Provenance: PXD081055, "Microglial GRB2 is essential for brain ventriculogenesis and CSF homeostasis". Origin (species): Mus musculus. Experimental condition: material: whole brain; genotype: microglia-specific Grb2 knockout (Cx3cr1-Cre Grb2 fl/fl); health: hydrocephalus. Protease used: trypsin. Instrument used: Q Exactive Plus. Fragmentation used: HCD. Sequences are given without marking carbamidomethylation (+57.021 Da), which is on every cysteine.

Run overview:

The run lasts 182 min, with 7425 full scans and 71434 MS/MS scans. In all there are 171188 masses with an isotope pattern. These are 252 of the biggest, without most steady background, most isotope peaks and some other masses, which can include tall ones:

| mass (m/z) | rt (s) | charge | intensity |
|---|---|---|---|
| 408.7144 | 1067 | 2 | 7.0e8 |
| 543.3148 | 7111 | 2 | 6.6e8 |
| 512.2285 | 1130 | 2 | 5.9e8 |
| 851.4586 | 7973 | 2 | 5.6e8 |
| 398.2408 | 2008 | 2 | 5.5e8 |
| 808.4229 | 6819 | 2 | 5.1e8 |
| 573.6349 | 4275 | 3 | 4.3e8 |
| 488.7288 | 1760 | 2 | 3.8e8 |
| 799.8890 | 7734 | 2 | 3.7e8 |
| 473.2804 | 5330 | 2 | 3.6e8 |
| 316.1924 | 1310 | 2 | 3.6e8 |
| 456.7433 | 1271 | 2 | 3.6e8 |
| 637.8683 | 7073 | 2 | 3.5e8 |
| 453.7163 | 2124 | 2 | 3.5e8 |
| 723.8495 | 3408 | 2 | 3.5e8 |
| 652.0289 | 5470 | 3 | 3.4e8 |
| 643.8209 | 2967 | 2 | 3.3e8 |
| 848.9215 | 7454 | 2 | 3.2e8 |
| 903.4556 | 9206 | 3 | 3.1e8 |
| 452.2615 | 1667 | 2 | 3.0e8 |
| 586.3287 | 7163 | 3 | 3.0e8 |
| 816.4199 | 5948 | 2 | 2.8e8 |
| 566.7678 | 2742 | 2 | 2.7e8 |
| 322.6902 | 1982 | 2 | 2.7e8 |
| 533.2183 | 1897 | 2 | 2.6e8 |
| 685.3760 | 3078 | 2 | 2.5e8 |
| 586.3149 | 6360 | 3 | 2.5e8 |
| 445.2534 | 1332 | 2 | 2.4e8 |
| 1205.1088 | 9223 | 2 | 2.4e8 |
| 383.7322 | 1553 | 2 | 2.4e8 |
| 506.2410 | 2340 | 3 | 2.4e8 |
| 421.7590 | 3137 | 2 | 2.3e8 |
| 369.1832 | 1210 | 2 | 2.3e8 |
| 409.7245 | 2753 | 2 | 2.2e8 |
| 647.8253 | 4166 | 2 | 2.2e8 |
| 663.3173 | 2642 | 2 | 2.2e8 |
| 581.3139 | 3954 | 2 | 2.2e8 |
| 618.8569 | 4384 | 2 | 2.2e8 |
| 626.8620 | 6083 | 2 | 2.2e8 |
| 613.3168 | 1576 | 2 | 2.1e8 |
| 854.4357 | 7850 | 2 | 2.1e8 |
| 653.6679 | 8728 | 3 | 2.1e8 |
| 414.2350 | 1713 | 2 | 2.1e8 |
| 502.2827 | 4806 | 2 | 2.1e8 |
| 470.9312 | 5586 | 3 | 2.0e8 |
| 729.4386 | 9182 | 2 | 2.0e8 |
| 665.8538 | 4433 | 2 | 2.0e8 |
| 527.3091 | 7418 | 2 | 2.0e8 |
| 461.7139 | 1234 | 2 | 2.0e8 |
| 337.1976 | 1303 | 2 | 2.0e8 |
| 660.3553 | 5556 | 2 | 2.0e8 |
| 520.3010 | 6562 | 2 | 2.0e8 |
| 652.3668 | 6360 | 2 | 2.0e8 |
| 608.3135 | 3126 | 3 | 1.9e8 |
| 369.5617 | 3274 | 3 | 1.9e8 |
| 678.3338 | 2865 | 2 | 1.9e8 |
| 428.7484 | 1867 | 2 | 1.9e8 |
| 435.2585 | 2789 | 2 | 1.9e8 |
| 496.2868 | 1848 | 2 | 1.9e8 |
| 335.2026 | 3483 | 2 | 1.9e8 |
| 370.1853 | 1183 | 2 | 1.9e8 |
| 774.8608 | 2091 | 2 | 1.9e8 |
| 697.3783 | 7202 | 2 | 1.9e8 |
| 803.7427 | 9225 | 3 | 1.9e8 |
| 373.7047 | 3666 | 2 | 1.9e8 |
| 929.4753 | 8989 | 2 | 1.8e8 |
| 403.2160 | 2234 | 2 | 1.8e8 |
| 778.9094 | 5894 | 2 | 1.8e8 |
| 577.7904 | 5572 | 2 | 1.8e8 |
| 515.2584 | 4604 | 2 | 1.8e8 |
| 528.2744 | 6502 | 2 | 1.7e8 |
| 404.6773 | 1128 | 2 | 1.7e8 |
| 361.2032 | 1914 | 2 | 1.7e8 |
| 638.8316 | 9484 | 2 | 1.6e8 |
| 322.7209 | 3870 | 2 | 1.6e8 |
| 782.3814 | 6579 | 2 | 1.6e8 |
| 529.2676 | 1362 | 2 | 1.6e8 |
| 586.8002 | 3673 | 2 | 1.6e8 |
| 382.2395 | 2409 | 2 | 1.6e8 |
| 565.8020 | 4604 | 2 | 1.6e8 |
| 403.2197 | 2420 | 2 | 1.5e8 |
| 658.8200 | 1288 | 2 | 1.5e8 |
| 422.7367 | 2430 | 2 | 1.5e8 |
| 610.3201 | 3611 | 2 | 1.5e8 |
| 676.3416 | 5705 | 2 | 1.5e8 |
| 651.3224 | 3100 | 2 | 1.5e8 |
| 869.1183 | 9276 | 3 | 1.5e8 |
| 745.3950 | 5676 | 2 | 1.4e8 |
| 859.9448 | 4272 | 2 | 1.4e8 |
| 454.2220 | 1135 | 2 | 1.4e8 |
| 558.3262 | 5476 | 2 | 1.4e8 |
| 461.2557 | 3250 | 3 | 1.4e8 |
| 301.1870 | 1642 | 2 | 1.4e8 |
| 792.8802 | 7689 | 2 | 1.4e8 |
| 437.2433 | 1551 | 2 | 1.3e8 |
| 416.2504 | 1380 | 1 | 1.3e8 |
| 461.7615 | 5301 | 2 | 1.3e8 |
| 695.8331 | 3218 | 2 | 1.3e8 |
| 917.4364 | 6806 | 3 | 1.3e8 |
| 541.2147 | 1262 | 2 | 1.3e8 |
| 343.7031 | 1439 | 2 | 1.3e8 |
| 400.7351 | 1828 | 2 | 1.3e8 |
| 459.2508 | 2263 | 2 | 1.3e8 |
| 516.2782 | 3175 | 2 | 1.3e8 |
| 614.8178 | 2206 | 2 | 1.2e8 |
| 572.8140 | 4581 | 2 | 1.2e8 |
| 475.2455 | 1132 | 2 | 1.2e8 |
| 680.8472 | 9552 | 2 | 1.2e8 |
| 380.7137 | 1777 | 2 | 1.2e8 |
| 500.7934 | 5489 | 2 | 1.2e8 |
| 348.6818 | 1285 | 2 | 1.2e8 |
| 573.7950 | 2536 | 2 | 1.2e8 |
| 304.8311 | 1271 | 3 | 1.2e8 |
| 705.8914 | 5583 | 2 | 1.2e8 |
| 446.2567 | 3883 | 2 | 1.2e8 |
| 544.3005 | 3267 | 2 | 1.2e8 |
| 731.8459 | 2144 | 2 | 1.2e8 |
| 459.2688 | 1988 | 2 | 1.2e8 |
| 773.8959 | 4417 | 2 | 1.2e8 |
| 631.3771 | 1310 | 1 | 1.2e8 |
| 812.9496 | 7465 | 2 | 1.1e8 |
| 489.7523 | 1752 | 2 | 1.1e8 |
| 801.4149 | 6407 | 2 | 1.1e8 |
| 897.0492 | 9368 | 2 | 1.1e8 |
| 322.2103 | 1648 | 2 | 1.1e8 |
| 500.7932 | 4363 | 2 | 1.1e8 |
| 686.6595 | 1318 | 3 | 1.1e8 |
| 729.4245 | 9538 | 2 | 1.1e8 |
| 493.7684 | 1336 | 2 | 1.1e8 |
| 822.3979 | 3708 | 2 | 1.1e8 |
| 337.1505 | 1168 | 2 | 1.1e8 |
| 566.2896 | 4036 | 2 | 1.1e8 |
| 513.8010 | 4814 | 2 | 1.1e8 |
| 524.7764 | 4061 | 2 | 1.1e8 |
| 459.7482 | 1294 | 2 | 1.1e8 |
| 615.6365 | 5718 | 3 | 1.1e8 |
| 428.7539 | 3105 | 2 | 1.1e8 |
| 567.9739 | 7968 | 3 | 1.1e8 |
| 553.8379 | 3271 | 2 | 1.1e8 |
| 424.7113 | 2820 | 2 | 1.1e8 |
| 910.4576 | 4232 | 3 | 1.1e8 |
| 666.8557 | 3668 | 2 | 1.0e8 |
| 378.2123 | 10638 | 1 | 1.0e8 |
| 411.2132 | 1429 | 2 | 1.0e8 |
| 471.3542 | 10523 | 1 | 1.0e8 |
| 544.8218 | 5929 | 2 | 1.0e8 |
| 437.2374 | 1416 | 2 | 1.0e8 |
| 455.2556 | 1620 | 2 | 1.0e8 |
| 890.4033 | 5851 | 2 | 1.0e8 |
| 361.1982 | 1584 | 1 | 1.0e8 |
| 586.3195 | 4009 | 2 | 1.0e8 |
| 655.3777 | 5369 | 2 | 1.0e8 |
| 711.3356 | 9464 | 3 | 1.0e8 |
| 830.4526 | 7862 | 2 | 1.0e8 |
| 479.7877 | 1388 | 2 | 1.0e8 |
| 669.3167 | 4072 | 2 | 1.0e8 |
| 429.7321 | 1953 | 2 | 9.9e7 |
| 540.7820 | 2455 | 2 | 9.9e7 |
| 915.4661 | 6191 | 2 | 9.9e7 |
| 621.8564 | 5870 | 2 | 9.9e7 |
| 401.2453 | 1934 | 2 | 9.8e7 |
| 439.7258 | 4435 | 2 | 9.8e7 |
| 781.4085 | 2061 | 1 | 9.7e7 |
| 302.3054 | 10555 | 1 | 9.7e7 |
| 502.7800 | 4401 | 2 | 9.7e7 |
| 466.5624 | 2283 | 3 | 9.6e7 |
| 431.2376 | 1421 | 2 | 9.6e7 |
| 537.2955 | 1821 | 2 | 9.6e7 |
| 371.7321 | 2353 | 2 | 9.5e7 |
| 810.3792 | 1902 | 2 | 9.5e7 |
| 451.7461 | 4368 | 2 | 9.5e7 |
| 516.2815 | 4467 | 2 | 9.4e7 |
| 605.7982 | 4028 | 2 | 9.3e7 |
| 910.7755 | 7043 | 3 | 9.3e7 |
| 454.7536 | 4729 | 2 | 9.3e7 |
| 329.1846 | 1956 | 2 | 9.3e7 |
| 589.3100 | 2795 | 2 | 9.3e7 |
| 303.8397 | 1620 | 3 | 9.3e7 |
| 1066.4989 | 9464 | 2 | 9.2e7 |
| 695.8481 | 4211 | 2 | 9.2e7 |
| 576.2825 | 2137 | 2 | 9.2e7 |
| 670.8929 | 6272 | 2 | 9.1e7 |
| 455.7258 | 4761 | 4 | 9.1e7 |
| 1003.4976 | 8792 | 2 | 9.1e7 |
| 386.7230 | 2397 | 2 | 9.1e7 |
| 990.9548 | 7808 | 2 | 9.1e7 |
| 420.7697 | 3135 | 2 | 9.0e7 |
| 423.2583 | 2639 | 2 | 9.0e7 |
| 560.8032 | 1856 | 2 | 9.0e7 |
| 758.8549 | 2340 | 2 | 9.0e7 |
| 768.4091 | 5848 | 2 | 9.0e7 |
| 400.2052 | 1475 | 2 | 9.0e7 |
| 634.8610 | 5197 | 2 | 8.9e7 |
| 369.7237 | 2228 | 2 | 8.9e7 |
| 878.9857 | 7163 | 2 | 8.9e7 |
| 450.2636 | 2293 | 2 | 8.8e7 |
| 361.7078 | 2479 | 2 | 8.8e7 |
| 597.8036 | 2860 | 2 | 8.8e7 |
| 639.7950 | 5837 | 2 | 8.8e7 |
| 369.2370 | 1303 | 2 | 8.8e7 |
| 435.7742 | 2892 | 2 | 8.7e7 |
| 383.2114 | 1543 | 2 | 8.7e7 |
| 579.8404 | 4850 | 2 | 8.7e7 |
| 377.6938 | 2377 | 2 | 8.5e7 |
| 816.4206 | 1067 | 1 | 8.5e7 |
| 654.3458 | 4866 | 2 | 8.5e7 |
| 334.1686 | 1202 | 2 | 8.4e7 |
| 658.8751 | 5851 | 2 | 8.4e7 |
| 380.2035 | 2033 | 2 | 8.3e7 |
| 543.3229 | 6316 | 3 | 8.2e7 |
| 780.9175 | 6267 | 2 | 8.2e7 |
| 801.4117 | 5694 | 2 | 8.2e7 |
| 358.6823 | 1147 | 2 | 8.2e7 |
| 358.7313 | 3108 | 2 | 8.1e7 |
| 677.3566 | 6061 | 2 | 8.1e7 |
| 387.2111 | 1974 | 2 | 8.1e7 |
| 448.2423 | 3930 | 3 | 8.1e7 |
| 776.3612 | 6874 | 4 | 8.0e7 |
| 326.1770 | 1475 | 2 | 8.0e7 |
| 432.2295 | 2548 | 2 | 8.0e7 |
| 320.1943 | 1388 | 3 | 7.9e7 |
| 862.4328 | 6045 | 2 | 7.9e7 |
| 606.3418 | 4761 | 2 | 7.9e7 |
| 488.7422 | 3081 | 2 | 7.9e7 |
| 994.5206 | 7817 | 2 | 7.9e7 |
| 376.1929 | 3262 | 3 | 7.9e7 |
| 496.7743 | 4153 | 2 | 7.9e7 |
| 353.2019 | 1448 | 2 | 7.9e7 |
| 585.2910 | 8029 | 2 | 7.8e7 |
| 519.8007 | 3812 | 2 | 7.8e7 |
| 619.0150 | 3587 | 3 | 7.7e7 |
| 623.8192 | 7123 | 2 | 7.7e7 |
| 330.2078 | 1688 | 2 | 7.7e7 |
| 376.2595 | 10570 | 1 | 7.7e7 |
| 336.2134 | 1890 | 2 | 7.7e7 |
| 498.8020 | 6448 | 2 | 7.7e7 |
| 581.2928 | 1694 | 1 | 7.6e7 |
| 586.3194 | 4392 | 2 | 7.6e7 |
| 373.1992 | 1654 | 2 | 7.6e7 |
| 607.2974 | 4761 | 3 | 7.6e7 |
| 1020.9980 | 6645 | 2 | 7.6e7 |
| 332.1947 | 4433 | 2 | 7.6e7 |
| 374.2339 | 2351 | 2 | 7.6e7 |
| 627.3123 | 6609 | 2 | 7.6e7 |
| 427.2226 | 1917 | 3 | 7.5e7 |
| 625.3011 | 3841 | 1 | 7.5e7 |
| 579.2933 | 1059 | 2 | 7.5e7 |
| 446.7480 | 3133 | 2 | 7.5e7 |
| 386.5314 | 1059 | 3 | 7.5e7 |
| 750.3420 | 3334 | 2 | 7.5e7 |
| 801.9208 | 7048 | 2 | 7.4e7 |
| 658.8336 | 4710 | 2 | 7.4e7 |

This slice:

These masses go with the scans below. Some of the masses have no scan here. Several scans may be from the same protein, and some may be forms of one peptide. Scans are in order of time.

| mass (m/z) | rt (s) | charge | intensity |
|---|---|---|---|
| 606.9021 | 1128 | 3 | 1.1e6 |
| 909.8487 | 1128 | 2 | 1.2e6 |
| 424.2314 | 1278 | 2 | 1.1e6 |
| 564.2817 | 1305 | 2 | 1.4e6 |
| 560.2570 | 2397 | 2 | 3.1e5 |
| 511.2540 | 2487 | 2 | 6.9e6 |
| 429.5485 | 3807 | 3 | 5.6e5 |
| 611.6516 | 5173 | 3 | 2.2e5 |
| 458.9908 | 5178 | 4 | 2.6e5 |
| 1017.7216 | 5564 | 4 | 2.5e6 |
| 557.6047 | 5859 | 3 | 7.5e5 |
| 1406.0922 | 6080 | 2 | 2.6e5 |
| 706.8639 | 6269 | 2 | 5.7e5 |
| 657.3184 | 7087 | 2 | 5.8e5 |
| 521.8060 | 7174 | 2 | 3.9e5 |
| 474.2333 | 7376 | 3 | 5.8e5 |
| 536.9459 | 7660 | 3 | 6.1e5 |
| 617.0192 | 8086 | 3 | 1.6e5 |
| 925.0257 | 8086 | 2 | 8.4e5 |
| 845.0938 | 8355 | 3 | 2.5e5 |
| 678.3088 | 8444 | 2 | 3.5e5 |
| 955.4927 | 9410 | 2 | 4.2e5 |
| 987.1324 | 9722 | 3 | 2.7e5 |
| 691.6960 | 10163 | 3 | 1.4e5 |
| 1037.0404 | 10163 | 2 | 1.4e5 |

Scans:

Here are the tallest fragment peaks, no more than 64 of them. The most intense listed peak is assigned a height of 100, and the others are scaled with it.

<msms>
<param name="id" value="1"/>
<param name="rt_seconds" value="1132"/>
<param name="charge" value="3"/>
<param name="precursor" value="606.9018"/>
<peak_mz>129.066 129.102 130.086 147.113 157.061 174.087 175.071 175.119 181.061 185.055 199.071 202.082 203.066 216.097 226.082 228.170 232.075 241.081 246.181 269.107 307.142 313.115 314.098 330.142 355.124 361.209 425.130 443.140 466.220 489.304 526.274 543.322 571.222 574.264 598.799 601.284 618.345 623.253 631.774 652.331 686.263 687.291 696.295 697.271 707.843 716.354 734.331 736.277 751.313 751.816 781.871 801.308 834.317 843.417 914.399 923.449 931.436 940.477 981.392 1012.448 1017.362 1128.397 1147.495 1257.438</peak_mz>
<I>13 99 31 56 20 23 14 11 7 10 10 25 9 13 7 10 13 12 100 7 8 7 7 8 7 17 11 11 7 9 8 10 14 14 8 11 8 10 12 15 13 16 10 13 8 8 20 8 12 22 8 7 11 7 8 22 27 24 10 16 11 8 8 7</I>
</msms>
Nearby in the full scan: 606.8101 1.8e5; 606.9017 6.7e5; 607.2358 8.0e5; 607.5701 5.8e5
Peaks accounted for: 147.113 = y1 +K, 246.181 = y2 +V, 361.209 = y3 +D, 489.304 = y4 +K, 618.345 = y5 +E, 623.253 = y10 2+, 202.082 = b2 +NS, 330.142 = b3 +Q, 129.102 = y1-H2O, 130.086 = y1-NH3, 228.170 = y2-H2O, 931.436 = y8-H3PO4, 466.220 = y8-H3PO4 2+, 571.222 = y9-NH3 2+, 574.264 = y10-H3PO4 2+, 631.774 = y11-H3PO4 2+, 696.295 = y12-H3PO4 2+, 736.277 = y12-H2O 2+, 185.055 = b2-NH3, 313.115 = b3-NH3, 174.087 = a2, 175.071 = DS-CO internal, 203.066 = DS internal, 216.097 = SQ internal
Top candidate: NSQEDSEDS[Phospho]EEKDVK (95%)
Source protein: Nuclear ubiquitous casein and cyclin-dependent kinase substrate 1 (Nucks1, Q80XU3)

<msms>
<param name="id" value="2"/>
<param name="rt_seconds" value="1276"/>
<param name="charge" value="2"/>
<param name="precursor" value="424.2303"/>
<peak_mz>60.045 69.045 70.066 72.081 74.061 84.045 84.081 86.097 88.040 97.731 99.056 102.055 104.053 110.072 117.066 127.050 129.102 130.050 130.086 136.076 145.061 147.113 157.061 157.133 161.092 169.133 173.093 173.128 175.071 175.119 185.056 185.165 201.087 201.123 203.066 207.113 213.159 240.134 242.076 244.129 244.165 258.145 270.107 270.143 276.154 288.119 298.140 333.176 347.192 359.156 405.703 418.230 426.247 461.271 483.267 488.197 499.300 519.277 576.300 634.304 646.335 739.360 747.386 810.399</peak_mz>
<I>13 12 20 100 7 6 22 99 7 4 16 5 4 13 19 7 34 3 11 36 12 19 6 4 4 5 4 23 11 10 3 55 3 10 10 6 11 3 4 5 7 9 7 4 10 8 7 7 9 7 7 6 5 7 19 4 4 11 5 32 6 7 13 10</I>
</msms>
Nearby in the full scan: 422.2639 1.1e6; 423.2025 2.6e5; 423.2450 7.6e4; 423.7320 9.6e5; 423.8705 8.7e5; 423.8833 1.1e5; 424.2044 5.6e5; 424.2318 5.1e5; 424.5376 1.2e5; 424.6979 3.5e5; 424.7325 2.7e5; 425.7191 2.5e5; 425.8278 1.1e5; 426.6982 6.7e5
Peaks accounted for: 147.113 = y1 +K, 276.154 = y2 +E, 347.192 = y3 +A, 418.230 = y4 +A, 519.277 = y5 +T, 634.304 = y6 +D, 747.386 = y7 +L, 213.159 = b2 +VL, 129.102 = y1-H2O, 130.086 = y1-NH3, 258.145 = y2-H2O, 185.165 = a2, 173.093 = TA internal, 201.087 = AE internal, 244.129 = TAA internal, 270.107 = DTA-H2O internal, 288.119 = DTA internal, 359.156 = DTAA internal, 72.081 = immonium V, 74.061 = immonium T, 84.045 = immonium E-H2O, 84.081 = immonium K-NH3, 86.097 = immonium L/I, 88.040 = immonium D, 102.055 = immonium E
Top candidate: VLDTAAEK with an M+1 precursor (90%); SLENKEK (5%)
Likely co-fragmented peptide: GSDSIAYDKGEK (3+), giving 145.061 = b2, 333.176 = y3, 461.271 = y4, 576.300 = y5, 739.360 = y6, 810.399 = y7

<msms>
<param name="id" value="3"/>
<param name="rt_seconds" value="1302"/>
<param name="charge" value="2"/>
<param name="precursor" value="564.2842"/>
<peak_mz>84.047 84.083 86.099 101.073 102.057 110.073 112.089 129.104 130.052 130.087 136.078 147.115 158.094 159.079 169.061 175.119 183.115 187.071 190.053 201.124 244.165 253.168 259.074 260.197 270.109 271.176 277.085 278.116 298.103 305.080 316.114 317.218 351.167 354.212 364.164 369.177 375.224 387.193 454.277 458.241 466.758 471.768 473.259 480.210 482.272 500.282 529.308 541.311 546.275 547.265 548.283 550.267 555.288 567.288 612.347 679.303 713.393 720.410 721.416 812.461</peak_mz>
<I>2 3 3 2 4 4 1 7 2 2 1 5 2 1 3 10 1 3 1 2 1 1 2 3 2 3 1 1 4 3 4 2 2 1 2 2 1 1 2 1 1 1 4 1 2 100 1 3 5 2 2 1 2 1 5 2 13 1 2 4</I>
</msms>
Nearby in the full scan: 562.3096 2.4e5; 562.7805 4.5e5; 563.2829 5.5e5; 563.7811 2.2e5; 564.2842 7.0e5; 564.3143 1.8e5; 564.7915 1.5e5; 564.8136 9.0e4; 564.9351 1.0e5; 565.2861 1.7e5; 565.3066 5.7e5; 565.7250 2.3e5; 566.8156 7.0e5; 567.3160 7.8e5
Peaks accounted for: 147.115 = y1 +K, 260.197 = y2 +L, 317.218 = y3 +G, 454.277 = y4 +H, 541.311 = y5 +S, 612.347 = y6 +A, 713.393 = y7 +T, 812.461 = y8 +V, 187.071 = b2 +EG, 316.114 = b3 +E, 130.087 = y1-NH3, 169.061 = b2-H2O, 298.103 = b3-H2O, 159.079 = a2, 555.288 = precursor-H2O 2+, 86.099 = immonium L/I, 110.073 = immonium H
Top candidate: EGEVTASHGLK (90%)
Source protein: Protein furry homolog (Fry, E9Q8I9)

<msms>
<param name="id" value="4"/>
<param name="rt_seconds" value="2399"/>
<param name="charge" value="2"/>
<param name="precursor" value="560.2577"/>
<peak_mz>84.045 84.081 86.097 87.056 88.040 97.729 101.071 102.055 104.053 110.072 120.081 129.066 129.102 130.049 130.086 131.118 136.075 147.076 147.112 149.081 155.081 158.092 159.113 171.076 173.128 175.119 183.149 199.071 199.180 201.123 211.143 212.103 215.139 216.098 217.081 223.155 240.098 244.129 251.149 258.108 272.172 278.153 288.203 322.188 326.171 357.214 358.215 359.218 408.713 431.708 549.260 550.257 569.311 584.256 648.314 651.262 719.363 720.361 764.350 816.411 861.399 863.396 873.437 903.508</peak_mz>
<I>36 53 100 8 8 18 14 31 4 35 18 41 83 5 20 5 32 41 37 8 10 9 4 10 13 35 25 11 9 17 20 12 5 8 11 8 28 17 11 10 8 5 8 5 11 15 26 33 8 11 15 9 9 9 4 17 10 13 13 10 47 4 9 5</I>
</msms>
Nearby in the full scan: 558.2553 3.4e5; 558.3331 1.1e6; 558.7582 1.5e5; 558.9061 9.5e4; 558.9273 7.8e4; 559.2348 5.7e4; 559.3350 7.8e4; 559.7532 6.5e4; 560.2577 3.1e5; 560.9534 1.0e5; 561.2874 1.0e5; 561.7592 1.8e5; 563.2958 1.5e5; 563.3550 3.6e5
Peaks accounted for: 175.119 = y1 +R, 549.260 = y5, 719.363 = y7 +GL, 816.411 = y8 +P, 408.713 = y8 2+, 873.437 = y9 +G, 158.092 = y1-NH3, 88.040 = a1, 84.045 = immonium E-H2O, 86.097 = immonium L/I, 102.055 = immonium E, 104.053 = immonium M
Top candidate: DMGPGLGSETR (90%); EQPLDEEMK with an M+1 precursor (10%)
Source protein: GATOR2 complex protein WDR24 (Wdr24, Q8CFJ9)

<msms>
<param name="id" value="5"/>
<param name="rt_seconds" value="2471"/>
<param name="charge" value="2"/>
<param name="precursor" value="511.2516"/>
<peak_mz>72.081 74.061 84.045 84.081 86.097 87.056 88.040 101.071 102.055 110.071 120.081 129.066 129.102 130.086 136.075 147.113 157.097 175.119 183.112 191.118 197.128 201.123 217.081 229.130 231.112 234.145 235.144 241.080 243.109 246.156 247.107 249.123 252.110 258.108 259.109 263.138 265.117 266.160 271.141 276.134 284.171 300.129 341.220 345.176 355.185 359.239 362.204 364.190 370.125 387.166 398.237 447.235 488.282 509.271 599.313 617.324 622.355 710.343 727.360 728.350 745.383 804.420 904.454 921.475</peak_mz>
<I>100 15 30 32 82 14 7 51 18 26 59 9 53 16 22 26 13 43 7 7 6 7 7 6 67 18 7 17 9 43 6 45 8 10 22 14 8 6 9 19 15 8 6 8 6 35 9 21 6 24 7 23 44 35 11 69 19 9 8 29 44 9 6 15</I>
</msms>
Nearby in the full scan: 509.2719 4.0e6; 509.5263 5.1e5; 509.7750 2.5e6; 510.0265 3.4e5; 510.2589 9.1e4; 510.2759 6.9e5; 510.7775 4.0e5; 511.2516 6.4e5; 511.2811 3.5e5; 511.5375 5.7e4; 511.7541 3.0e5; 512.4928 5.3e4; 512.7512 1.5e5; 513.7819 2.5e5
Peaks accounted for: 175.119 = y1 +R, 246.156 = y2 +A, 359.239 = y3 +I, 488.282 = y4 +E, 617.324 = y5 +E, 745.383 = y6 +Q, 229.130 = y2-NH3, 599.313 = y5-H2O, 728.350 = y6-NH3, 364.190 = y6-H2O 2+, 259.109 = b2-H2O, 387.166 = b3-H2O, 102.055 = a1, 249.123 = a2, 258.108 = QE internal, 276.134 = FQ internal, 84.045 = immonium E-H2O, 86.097 = immonium L/I, 101.071 = immonium Q, 120.081 = immonium F
Top candidate: EFQEEIAR (99%)
Source protein: Kinesin-like protein KIF3B (Kif3b, Q61771) (or a close relative)

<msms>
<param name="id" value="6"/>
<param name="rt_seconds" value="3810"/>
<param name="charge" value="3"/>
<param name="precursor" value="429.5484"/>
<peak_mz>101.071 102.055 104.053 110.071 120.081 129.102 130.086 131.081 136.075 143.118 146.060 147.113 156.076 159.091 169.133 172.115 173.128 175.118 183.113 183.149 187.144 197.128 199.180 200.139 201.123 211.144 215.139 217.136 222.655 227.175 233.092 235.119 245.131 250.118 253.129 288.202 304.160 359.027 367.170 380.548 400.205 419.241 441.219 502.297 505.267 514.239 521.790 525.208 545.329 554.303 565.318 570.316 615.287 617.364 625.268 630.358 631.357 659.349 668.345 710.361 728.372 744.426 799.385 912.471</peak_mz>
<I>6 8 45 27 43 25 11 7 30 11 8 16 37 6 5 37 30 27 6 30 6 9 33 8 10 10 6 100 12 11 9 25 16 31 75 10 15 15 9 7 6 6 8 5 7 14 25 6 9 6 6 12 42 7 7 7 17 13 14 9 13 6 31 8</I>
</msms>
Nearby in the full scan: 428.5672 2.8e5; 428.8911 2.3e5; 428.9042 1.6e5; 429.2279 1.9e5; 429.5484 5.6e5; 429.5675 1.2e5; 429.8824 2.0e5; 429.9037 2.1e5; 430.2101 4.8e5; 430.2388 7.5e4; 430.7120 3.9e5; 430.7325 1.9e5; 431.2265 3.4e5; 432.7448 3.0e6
Peaks accounted for: 175.118 = y1 +R, 304.160 = y2 +E, 441.219 = y3 +H, 554.303 = y4 +L, 668.345 = y5 +N, 799.385 = y6 +M, 912.471 = y7 +I, 505.267 = y8 2+ +P, 250.118 = a2, 102.055 = immonium E, 104.053 = immonium M, 110.071 = immonium H, 136.075 = immonium Y
Top candidate: NYPIMNLHER (99%)
Source protein: Ethanolamine-phosphate cytidylyltransferase (Pcyt2, Q922E4)

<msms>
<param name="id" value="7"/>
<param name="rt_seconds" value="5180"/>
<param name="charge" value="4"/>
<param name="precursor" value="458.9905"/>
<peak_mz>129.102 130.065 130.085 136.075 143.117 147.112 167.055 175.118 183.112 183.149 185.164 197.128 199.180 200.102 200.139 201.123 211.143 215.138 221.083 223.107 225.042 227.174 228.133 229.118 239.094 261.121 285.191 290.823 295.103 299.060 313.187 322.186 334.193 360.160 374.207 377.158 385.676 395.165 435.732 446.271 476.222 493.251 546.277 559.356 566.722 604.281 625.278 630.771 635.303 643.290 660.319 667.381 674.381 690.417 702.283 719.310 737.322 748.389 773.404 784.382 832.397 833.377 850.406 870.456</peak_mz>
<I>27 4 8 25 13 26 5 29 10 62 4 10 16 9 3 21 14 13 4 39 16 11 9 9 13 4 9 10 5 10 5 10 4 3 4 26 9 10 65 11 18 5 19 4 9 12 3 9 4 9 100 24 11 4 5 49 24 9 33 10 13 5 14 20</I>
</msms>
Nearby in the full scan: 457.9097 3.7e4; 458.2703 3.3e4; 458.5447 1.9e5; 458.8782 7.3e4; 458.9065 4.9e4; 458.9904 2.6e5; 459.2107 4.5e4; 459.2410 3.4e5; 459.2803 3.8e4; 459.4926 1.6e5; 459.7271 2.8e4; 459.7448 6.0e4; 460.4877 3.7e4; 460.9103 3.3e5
Peaks accounted for: 175.118 = y1 +R, 322.186 = y2 +F, 546.277 = y4 +SH, 660.319 = y5 +N, 773.404 = y6 +I, 870.456 = y7 +P, 435.732 = y7 2+, 290.823 = y7 3+, 395.165 = b3 +EQH, 737.322 = b6 +VQD, 850.406 = b7 +I, 643.290 = y5-NH3, 377.158 = b3-H2O, 476.222 = b4-H2O, 604.281 = b5-H2O, 719.310 = b6-H2O, 360.160 = b6-H2O 2+, 832.397 = b7-H2O, 833.377 = b7-NH3, 183.149 = IP-CO internal, 199.180 = II-CO internal, 200.139 = VQ-CO internal, 201.123 = DI-CO internal, 211.143 = IP internal, 227.174 = II internal, 228.133 = VQ internal, 229.118 = DI internal, 493.251 = QHVQ internal
Top candidate: EQHVQDIIPINSHFR (99%)
Source protein: Inositol polyphosphate 5-phosphatase OCRL (Ocrl, Q6NVF0)

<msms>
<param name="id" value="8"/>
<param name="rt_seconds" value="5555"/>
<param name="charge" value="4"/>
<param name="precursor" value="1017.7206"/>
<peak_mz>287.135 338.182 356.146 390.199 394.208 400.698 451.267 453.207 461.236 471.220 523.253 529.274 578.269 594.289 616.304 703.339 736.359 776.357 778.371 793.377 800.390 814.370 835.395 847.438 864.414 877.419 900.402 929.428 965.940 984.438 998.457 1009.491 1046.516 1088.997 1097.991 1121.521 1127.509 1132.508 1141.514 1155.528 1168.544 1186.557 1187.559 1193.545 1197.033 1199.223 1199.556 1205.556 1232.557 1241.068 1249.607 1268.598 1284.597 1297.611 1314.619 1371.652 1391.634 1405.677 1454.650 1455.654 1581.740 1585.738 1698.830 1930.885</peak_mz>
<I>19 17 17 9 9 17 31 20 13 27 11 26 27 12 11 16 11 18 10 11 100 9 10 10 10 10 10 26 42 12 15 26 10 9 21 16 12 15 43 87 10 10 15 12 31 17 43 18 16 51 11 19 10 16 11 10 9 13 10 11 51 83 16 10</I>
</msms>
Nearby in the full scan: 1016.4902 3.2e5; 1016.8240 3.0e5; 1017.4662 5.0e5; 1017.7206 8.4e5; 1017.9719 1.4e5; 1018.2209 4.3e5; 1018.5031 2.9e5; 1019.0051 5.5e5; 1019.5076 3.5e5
Peaks accounted for: no ion series assigned
Top candidate: unassigned

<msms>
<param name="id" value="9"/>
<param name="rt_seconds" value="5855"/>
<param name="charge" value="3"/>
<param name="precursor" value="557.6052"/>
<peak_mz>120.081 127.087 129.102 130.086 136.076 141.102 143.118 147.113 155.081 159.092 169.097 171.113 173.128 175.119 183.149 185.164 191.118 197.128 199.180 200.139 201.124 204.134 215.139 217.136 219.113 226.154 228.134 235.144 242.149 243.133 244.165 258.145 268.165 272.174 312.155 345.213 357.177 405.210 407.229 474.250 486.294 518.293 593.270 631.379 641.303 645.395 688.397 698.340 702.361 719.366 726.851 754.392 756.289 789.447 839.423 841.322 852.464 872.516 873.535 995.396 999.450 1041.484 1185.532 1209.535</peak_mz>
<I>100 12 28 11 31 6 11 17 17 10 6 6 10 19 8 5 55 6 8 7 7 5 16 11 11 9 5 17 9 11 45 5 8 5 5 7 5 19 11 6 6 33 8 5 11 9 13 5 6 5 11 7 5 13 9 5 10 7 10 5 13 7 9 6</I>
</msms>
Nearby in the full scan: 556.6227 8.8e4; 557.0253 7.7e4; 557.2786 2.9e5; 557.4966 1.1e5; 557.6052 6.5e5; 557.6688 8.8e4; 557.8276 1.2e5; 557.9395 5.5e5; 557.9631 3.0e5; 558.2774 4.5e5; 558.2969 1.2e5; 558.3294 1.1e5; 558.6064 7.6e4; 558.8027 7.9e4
Peaks accounted for: 147.113 = y1 +K, 244.165 = y2 +P, 345.213 = y3 +T, 702.361 = y6 +EDI, 839.423 = y7 +H, 999.450 = y8 +C, 1185.532 = y9 +W, 593.270 = y9 2+, 698.340 = y11 2+ +PL, 726.851 = y12 2+ +G, 219.113 = b2 +AF, 129.102 = y1-H2O, 130.086 = y1-NH3, 226.154 = y2-H2O, 641.303 = y10-NH3 2+, 191.118 = a2, 127.087 = GP-CO internal, 155.081 = GP internal, 197.128 = IT-H2O internal, 215.139 = IT internal, 268.165 = GPL internal, 120.081 = immonium F, 159.092 = immonium W
Top candidate: AFGPLWCHEDITPK (99%)
Source protein: Protein furry homolog (Fry, E9Q8I9)

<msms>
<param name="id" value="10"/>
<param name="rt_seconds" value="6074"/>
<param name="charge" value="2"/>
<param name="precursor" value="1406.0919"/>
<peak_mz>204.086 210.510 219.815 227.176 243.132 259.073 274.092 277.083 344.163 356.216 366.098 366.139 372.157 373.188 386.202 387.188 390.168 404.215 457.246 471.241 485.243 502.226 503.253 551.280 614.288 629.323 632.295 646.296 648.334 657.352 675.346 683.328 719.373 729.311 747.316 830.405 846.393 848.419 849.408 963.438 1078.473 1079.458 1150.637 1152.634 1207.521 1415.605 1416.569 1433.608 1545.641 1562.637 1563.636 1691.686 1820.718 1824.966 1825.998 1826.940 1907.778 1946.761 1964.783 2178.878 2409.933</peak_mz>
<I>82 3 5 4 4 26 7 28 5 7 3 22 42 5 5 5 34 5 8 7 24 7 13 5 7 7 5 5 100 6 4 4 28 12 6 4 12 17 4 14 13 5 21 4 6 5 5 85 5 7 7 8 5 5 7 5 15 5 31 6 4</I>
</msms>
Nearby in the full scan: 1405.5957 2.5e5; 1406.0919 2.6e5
Peaks accounted for: 404.215 = y3 +QEK, 551.280 = y4 +F, 648.334 = y5 +P, 719.373 = y6 +A, 848.419 = y7 +E, 963.438 = y8 +D, 1078.473 = y9 +D, 1207.521 = y10 +E, 1433.608 = y12 +PE, 1562.637 = y13 +E, 1691.686 = y14 +E, 1820.718 = y15 +E, 1907.778 = y16 +S, 1964.783 = y17 +G, 2178.878 = y19 +DV, 277.083 = b2 +EM[Oxidation], 390.168 = b3 +L, 503.253 = b4 +L, 632.295 = b5 +E, 747.316 = b6 +D, 846.393 = b7 +V, 386.202 = y3-H2O, 387.188 = y3-NH3, 830.405 = y7-H2O, 1415.605 = y12-H2O, 1416.569 = y12-NH3, 1545.641 = y13-NH3, 1946.761 = y17-H2O, 259.073 = b2-H2O, 372.157 = b3-H2O, 485.243 = b4-H2O, 614.288 = b5-H2O, 683.328 = b6-CH4SO, 729.311 = b6-H2O, 227.176 = LL internal, 243.132 = LE internal, 356.216 = LLE internal, 373.188 = PFQ internal, 471.241 = LLED internal, 502.226 = PFQE internal, 1563.636 = y13 isotope
Top candidate: EM[Oxidation]LLEDVGSEEEPEEDDEAPFQEK with an M+1 precursor (99%)
Source protein: Nuclear ubiquitous casein and cyclin-dependent kinase substrate 1 (Nucks1, Q80XU3)

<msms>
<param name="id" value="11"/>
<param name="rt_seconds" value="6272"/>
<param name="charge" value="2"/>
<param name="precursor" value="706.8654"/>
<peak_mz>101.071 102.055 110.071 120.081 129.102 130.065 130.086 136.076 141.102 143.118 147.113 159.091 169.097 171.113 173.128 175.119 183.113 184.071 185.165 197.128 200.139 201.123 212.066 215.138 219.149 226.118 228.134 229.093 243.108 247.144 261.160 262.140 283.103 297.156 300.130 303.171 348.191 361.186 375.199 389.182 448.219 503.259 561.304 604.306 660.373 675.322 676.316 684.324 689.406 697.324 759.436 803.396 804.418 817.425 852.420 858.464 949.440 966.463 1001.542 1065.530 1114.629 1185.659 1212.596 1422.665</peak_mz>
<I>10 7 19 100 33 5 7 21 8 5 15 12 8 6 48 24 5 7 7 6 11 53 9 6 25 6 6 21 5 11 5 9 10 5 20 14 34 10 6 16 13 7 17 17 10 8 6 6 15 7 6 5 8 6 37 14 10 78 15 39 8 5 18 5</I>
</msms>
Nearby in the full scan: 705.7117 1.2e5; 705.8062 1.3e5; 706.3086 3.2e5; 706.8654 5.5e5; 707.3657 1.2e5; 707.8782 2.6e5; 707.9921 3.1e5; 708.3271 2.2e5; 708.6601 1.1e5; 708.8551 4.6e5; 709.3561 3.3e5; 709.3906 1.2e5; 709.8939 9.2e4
Peaks accounted for: 175.119 = y1 +R, 375.199 = y3 +AE, 503.259 = y4 +Q, 604.306 = y5 +T, 852.420 = y7 +FT, 966.463 = y8 +N, 1065.530 = y9 +V, 1212.596 = y10 +F, 201.123 = b2 +SL, 348.191 = b3 +F, 561.304 = b5 +VN, 949.440 = y8-NH3, 183.113 = b2-H2O, 173.128 = a2, 219.149 = FV-CO internal, 247.144 = FV internal, 261.160 = LF internal, 361.186 = FVN internal, 101.071 = immonium Q, 102.055 = immonium E, 120.081 = immonium F
Top candidate: SLFVNFTTQAER (99%)
Source protein: Protein furry homolog (Fry, E9Q8I9)

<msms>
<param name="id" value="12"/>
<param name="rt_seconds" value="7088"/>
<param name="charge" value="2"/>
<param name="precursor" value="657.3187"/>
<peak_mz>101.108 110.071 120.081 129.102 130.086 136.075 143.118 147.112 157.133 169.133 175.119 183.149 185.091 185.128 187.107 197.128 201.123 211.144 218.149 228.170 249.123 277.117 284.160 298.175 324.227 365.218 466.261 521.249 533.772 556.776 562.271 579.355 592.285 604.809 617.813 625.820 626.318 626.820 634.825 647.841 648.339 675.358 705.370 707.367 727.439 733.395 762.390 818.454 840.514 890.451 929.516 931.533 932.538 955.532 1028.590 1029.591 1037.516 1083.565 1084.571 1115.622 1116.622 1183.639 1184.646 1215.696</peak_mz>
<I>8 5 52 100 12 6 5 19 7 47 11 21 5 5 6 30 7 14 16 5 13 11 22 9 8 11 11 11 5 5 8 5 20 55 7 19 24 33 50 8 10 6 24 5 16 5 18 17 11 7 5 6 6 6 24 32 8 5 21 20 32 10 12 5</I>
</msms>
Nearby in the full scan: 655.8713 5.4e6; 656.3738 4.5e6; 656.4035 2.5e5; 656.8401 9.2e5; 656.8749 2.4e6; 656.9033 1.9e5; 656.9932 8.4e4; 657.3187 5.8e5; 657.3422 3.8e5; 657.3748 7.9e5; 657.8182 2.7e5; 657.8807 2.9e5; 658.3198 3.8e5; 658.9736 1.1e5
Peaks accounted for: 175.119 = y1 +R, 562.271 = y4 +LNC, 675.358 = y5 +L, 762.390 = y6 +S, 890.451 = y7 +Q, 1037.516 = y8 +F, 277.117 = b2 +FE, 249.123 = a2, 120.081 = immonium F
Top candidate: FEFQSLLNCR (90%)
Source protein: Polyisoprenoid diphosphate/phosphate phosphohydrolase PLPP6 (Plpp6, Q9D4F2)

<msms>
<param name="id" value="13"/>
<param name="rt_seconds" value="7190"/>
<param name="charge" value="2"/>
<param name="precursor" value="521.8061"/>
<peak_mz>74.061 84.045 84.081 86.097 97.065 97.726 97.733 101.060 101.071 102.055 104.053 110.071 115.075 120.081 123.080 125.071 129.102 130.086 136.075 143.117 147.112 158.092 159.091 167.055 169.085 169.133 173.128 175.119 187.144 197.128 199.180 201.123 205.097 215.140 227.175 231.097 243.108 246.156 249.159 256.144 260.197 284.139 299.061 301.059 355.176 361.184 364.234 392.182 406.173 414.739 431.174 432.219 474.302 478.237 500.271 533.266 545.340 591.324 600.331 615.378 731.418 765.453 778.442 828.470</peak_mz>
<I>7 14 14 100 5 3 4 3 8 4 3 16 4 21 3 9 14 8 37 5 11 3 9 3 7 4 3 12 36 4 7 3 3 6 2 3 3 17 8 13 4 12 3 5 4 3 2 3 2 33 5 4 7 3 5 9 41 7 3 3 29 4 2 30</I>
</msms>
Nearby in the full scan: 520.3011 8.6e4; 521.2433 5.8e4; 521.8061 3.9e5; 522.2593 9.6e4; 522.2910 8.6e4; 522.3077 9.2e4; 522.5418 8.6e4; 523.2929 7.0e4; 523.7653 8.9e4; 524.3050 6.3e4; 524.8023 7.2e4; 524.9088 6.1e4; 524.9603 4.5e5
Peaks accounted for: 175.119 = y1 +R, 474.302 = y4 +SVL, 545.340 = y5 +A, 731.418 = y6 +W, 828.470 = y7 +P, 414.739 = y7 2+, 215.140 = b2 +TL, 158.092 = y1-NH3, 197.128 = b2-H2O, 74.061 = a1, 187.144 = a2, 256.144 = PW-CO internal, 284.139 = PW internal, 355.176 = PWA internal, 86.097 = immonium L/I, 159.091 = immonium W
Top candidate: TLPWASVLR (99%)
Source protein: TBC1 domain family member 10B (Tbc1d10b, Q8BHL3)
Likely co-fragmented peptide: ILHVDNHIGISIAGLTADAR (4+), giving 227.175 = b2, 246.156 = y2, 361.184 = y3, 364.234 = b3, 432.219 = y4, 533.266 = y5

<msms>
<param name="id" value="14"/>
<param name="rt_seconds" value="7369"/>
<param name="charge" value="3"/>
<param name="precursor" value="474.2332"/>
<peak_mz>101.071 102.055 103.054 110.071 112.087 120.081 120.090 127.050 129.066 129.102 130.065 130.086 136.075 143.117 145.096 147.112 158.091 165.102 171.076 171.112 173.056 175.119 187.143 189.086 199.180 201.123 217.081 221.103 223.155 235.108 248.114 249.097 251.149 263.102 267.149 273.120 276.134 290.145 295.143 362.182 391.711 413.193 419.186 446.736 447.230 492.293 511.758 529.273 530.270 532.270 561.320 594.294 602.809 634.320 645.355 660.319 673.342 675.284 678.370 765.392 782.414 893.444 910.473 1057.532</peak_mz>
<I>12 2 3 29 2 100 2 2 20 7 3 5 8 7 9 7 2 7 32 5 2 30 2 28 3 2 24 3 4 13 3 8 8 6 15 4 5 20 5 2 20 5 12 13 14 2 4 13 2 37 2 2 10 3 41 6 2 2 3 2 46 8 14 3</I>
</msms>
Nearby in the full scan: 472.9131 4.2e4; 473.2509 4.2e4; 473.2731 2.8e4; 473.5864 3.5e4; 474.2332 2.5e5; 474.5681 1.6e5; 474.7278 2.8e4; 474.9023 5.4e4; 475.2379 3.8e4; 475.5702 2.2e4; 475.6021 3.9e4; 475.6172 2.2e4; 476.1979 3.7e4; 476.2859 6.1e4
Peaks accounted for: 175.119 = y1 +R, 290.145 = y2 +D, 419.186 = y3 +E, 532.270 = y4 +L, 645.355 = y5 +L, 782.414 = y6 +H, 391.711 = y6 2+, 910.473 = y7 +Q, 1057.532 = y8 +F, 529.273 = y8 2+, 602.809 = y9 2+ +F, 660.319 = y10 2+ +D, 217.081 = b2 +TD, 158.091 = y1-NH3, 273.120 = y2-NH3, 765.392 = y6-NH3, 893.444 = y7-NH3, 446.736 = y7-H2O 2+, 447.230 = y7-NH3 2+, 594.294 = y9-NH3 2+, 189.086 = a2, 223.155 = HL-CO internal, 235.108 = DF-CO internal, 251.149 = HL internal, 263.102 = DF internal, 267.149 = FF-CO internal, 276.134 = FQ internal, 295.143 = FF internal, 413.193 = FQH internal, 492.293 = QHLL internal, 101.071 = immonium Q, 102.055 = immonium E, 110.071 = immonium H, 112.087 = immonium R-NH3, 120.081 = immonium F
Top candidate: TDFFQHLLEDR (99%)
Source protein: SEC24 homolog B, COPII coat complex component (Sec24b, Q80ZX0)

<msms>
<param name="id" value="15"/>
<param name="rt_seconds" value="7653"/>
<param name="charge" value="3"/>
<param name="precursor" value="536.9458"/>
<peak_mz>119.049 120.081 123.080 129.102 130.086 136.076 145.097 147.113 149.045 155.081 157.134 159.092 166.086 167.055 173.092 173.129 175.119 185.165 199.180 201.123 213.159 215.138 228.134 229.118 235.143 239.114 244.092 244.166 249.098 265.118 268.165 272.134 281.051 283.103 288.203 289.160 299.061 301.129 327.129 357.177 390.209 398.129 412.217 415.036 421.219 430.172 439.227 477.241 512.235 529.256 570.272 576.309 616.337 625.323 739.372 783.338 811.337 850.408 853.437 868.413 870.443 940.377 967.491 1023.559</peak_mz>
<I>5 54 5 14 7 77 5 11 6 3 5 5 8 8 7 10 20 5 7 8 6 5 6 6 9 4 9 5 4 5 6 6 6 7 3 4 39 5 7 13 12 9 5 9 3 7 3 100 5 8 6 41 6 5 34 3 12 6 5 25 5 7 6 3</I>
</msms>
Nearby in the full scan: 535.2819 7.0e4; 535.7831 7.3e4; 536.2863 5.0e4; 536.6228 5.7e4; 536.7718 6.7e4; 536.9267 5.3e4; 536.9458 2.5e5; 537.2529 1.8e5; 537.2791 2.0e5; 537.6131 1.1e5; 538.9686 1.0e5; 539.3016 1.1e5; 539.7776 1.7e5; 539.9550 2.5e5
Peaks accounted for: 175.119 = y1 +R, 289.160 = y2 +N, 390.209 = y3 +T, 477.241 = y4 +S, 576.309 = y5 +V, 739.372 = y6 +Y, 868.413 = y7 +E, 967.491 = y8 +V, 173.092 = b2 +AT, 529.256 = b5 +LNE, 870.443 = b8 +LVE, 272.134 = y2-NH3, 850.408 = y7-H2O, 155.081 = b2-H2O, 268.165 = b3-H2O, 512.235 = b5-NH3, 625.323 = b6-NH3, 853.437 = b8-NH3, 145.097 = a2, 185.165 = LV-CO internal, 201.123 = VE-CO internal, 213.159 = LV internal, 215.138 = TL internal, 228.134 = LN internal, 229.118 = VE internal, 244.092 = NE internal, 357.177 = LNE internal, 136.076 = immonium Y
Top candidate: ATLNELVEYVSTNR (99%)
Source protein: Serine/threonine-protein phosphatase 2A 56 kDa regulatory subunit alpha isoform (Ppp2r5a, Q6PD03)

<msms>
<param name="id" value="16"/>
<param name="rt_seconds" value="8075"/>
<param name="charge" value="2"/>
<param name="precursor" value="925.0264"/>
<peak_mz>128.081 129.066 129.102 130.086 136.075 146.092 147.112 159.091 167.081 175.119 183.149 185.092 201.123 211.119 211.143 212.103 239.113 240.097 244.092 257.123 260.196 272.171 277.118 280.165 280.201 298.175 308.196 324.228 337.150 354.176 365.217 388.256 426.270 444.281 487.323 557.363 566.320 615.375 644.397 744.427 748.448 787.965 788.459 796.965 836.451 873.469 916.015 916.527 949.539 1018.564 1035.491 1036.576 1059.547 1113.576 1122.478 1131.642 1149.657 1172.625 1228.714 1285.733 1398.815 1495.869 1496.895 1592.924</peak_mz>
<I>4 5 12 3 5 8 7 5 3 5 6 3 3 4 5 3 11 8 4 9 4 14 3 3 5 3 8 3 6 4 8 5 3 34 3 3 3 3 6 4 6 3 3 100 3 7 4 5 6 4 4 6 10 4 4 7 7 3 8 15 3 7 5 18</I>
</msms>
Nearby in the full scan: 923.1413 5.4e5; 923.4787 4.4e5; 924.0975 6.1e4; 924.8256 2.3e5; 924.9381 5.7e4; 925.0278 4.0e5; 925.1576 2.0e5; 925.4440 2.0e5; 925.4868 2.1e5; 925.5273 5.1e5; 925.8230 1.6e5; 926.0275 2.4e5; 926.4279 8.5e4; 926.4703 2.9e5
Peaks accounted for: 147.112 = y1 +K, 260.196 = y2 +L, 444.281 = y4 +PS, 557.363 = y5 +L, 644.397 = y6 +S, 1228.714 = y12, 1285.733 = y13 +G, 1398.815 = y14 +L, 1495.869 = y15 +P, 1592.924 = y16 +P, 796.965 = y16 2+, 257.123 = b2 +QQ, 354.176 = b3 +P, 129.102 = y1-H2O, 130.086 = y1-NH3, 426.270 = y4-H2O, 787.965 = y16-H2O 2+, 239.113 = b2-H2O, 240.097 = b2-NH3, 337.150 = b3-NH3, 916.015 = precursor-H2O 2+, 167.081 = PS-H2O internal, 183.149 = PL-CO internal, 185.092 = PS internal, 201.123 = SL internal, 211.143 = PL internal, 280.165 = SLP-H2O internal, 298.175 = SLP internal, 308.196 = PPL internal, 365.217 = PPLG internal
Top candidate: QQPPLGPSSSLLSLPSLK (99%)
Source protein: TBC1 domain family member 10B (Tbc1d10b, Q8BHL3)

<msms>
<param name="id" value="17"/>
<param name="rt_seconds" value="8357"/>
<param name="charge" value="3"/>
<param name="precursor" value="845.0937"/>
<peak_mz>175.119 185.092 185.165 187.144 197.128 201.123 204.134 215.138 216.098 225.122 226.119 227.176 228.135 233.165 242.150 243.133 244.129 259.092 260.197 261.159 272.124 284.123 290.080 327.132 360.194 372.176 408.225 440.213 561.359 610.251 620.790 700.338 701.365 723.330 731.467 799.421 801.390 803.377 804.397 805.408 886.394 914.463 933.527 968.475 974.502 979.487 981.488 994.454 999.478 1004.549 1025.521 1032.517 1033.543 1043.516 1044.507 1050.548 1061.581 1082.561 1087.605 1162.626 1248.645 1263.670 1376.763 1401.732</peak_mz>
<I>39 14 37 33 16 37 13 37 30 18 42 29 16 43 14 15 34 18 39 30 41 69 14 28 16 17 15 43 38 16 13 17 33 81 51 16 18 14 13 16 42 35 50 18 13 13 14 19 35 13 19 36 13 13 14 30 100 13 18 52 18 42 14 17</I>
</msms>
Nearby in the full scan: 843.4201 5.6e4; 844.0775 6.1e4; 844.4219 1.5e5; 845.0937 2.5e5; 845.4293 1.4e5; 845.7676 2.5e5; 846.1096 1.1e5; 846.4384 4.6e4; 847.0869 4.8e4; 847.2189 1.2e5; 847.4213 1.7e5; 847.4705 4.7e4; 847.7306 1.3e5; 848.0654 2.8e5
Peaks accounted for: 260.197 = y2 +LK, 187.144 = y3 2+ +I, 561.359 = y5 +ST, 731.467 = y7 +GI, 933.527 = y9 +SD, 1061.581 = y11 +GA, 1162.626 = y12 +T, 1263.670 = y13 +T, 1376.763 = y14 +L, 272.124 = b3 +DGV, 440.213 = b5 +PA, 994.454 = b10, 244.129 = a3, 216.098 = GAS internal, 284.123 = PAD internal, 327.132 = PDN internal
Top candidate: DGVPADPDNIYLTTGASDGISTILK (99%)
Source protein: Alanine aminotransferase 2 (Gpt2, Q8BGT5)

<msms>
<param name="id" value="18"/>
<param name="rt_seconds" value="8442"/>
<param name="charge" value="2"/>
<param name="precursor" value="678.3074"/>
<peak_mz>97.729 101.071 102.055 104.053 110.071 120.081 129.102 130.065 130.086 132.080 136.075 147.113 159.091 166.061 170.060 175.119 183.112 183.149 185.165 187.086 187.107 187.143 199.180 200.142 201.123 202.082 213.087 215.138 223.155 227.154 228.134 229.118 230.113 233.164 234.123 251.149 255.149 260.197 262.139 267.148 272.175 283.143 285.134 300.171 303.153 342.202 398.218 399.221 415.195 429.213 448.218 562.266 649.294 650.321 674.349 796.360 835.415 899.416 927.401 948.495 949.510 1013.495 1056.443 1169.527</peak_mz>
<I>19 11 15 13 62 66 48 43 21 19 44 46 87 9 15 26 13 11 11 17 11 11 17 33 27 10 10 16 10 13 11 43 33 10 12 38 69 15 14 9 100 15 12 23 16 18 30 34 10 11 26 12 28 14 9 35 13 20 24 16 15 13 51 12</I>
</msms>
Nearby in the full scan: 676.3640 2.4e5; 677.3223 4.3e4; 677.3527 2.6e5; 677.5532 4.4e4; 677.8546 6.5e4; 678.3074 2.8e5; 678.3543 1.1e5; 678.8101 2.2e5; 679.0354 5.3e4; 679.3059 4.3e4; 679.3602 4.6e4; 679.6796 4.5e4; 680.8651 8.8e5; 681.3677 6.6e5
Peaks accounted for: 147.113 = y1 +K, 262.139 = y2 +D, 448.218 = y3 +W, 562.266 = y4 +N, 649.294 = y5 +S, 796.360 = y6 +F, 927.401 = y7 +M, 1056.443 = y8 +E, 1169.527 = y9 +L, 300.171 = b2 +WL, 429.213 = b3 +E, 129.102 = y1-H2O, 130.086 = y1-NH3, 272.175 = a2, 102.055 = immonium E, 104.053 = immonium M, 120.081 = immonium F, 159.091 = immonium W
Top candidate: WLEMFSNWDK (99%)
Source protein: TBC1 domain family member 10B (Tbc1d10b, Q8BHL3)

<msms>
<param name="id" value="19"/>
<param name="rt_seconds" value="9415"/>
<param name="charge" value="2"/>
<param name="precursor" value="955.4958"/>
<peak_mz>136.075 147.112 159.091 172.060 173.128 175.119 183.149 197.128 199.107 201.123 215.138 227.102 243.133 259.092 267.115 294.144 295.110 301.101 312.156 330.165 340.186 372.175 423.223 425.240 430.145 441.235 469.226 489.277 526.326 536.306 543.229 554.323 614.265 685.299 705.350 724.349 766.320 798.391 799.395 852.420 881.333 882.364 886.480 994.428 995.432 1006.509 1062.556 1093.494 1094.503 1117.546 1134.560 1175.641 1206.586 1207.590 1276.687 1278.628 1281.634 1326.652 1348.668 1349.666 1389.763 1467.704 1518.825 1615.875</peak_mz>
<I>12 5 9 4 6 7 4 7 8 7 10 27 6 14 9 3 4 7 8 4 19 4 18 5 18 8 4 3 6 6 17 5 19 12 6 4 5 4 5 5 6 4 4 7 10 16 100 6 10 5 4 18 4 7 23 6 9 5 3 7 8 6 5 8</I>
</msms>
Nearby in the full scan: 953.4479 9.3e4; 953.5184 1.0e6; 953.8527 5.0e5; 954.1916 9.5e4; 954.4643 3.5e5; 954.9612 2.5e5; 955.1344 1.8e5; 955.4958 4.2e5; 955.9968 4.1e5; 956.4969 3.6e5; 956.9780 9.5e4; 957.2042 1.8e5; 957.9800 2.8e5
Peaks accounted for: 175.119 = y1 +R, 489.277 = y4 +VSQ, 705.350 = y6 +SE, 852.420 = y7 +F, 1062.556 = y9 +PL, 1175.641 = y10 +L, 1276.687 = y11 +T, 1389.763 = y12 +L, 1518.825 = y13 +E, 1615.875 = y14 +P, 295.110 = b2 +MY, 267.115 = a2, 340.186 = PEL internal, 441.235 = PELT internal, 136.075 = immonium Y
Top candidate: MYPELTLPLFSEVSQR (90%)
Source protein: Protein furry homolog (Fry, E9Q8I9)

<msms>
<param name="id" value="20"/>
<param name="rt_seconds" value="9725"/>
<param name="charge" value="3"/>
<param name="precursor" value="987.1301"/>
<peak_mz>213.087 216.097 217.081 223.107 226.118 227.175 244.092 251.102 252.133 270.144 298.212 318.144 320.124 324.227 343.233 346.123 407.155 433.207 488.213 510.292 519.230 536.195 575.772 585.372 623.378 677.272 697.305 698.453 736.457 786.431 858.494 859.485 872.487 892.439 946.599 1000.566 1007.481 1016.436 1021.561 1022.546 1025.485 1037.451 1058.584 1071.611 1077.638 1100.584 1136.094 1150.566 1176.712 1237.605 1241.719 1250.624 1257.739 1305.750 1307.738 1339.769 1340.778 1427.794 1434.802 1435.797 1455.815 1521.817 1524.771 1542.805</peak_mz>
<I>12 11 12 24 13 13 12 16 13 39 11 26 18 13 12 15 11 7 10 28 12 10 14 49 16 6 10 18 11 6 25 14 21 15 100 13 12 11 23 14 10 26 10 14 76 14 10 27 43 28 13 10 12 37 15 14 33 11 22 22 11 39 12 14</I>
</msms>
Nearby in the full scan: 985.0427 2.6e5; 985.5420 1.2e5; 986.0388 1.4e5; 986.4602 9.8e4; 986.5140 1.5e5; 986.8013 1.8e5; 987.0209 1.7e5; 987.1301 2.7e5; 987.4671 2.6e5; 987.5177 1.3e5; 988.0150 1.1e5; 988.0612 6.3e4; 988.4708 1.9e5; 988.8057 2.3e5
Peaks accounted for: 585.372 = y5, 698.453 = y6 +L, 858.494 = y7 +C, 1021.561 = y8 +Y, 1237.605 = y10 +SE, 1524.771 = y13 +SSL, 1016.436 = b9
Top candidate: GEDPQFDQVISSMSSLSEYCLPSILR with an M+1 precursor (85%)
Source protein: Protein furry homolog (Fry, E9Q8I9)

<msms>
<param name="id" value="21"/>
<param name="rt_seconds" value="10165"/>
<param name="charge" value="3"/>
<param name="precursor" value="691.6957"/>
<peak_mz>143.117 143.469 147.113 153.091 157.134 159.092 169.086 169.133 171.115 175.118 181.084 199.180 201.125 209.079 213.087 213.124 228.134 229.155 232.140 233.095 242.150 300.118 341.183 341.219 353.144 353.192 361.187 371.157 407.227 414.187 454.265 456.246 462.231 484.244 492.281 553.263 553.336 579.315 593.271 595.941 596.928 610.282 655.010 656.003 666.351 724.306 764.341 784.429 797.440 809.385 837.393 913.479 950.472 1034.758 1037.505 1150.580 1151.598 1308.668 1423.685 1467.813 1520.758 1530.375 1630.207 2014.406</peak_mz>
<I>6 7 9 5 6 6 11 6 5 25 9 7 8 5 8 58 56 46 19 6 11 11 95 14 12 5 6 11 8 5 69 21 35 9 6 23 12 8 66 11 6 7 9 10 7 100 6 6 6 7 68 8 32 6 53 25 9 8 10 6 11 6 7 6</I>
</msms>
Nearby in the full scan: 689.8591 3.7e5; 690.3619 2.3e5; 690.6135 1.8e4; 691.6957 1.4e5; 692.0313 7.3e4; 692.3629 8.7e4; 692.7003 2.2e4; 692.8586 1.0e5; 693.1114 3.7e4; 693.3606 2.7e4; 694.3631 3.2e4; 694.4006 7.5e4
Peaks accounted for: 175.118 = y1 +R, 232.140 = y2 +G, 361.187 = y3 +E, 462.231 = y4 +T, 593.271 = y5 +M, 724.306 = y6 +M, 837.393 = y7 +L, 950.472 = y8 +L, 1037.505 = y9 +S, 1150.580 = y10 +L, 1308.668 = y12 +SA, 1423.685 = y13 +D, 1520.758 = y14 +P, 213.124 = b2 +[Acetyl]-AV, 341.183 = b3 +Q, 454.265 = b4 +L, 553.336 = b5 +V, 201.125 = LS internal, 213.087 = PD internal, 228.134 = VQ internal, 233.095 = MT internal, 242.150 = QL internal, 300.118 = PDS internal, 341.219 = VQL internal, 371.157 = PDSA internal
Top candidate: [Acetyl]-AVQLVPDSALSLLMMTEGR (99%)
Source protein: FERM domain containing 4A (Frmd4a, H3BIZ7)

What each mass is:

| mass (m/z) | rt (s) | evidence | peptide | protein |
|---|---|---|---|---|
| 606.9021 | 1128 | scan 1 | NSQEDSEDS[Phospho]EEKDVK | Nucks1 |
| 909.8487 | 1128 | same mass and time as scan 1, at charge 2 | NSQEDSEDS[Phospho]EEKDVK | Nucks1 |
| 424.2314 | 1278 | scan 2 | VLDTAAEK with an M+1 precursor | - |
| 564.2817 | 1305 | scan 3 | EGEVTASHGLK | Fry |
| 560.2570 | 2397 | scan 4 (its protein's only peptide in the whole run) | DMGPGLGSETR | Wdr24 (rests on one peptide) |
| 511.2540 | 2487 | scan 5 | EFQEEIAR | Kif3b (or a close relative) |
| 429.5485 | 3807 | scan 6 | NYPIMNLHER | Pcyt2 |
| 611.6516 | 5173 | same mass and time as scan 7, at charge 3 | EQHVQDIIPINSHFR | Ocrl |
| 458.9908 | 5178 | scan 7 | EQHVQDIIPINSHFR | Ocrl |
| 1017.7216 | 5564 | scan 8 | unknown | - |
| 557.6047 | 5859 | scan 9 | AFGPLWCHEDITPK | Fry |
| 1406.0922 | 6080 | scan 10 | EM[Oxidation]LLEDVGSEEEPEEDDEAPFQEK with an M+1 precursor | Nucks1 |
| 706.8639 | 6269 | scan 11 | SLFVNFTTQAER | Fry |
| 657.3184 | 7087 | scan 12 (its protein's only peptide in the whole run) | FEFQSLLNCR | Plpp6 (rests on one peptide) |
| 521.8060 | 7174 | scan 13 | TLPWASVLR | Tbc1d10b |
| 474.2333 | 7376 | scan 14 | TDFFQHLLEDR | Sec24b |
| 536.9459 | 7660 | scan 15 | ATLNELVEYVSTNR | Ppp2r5a |
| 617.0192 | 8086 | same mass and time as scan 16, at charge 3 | QQPPLGPSSSLLSLPSLK | Tbc1d10b |
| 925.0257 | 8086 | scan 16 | QQPPLGPSSSLLSLPSLK | Tbc1d10b |
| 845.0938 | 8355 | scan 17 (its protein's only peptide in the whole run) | DGVPADPDNIYLTTGASDGISTILK | Gpt2 (rests on one peptide) |
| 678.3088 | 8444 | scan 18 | WLEMFSNWDK | Tbc1d10b |
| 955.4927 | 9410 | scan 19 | MYPELTLPLFSEVSQR | Fry |
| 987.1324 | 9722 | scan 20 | GEDPQFDQVISSMSSLSEYCLPSILR with an M+1 precursor | Fry |
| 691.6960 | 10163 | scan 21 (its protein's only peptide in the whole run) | [Acetyl]-AVQLVPDSALSLLMMTEGR | Frmd4a (rests on one peptide) |
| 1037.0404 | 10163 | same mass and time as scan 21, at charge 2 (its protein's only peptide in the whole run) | [Acetyl]-AVQLVPDSALSLLMMTEGR | Frmd4a (rests on one peptide) |

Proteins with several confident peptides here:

- Scans 1 and 10: 2 peptides of Nuclear ubiquitous casein and cyclin-dependent kinase substrate 1 (Nucks1, Q80XU3). These scans cover residues 53-67 and 105-128 of its 234 residues.
- Scans 3, 9, 11, 19 and 20: 5 peptides of Protein furry homolog (Fry, E9Q8I9). These scans cover residues 69-80, 101-126, 1329-1344, 1392-1402 and 1803-1816 of its 3020 residues.
- Scans 13, 16 and 18: 3 peptides of TBC1 domain family member 10B (Tbc1d10b, Q8BHL3). These scans cover residues 321-330, 517-525 and 635-652 of its 798 residues.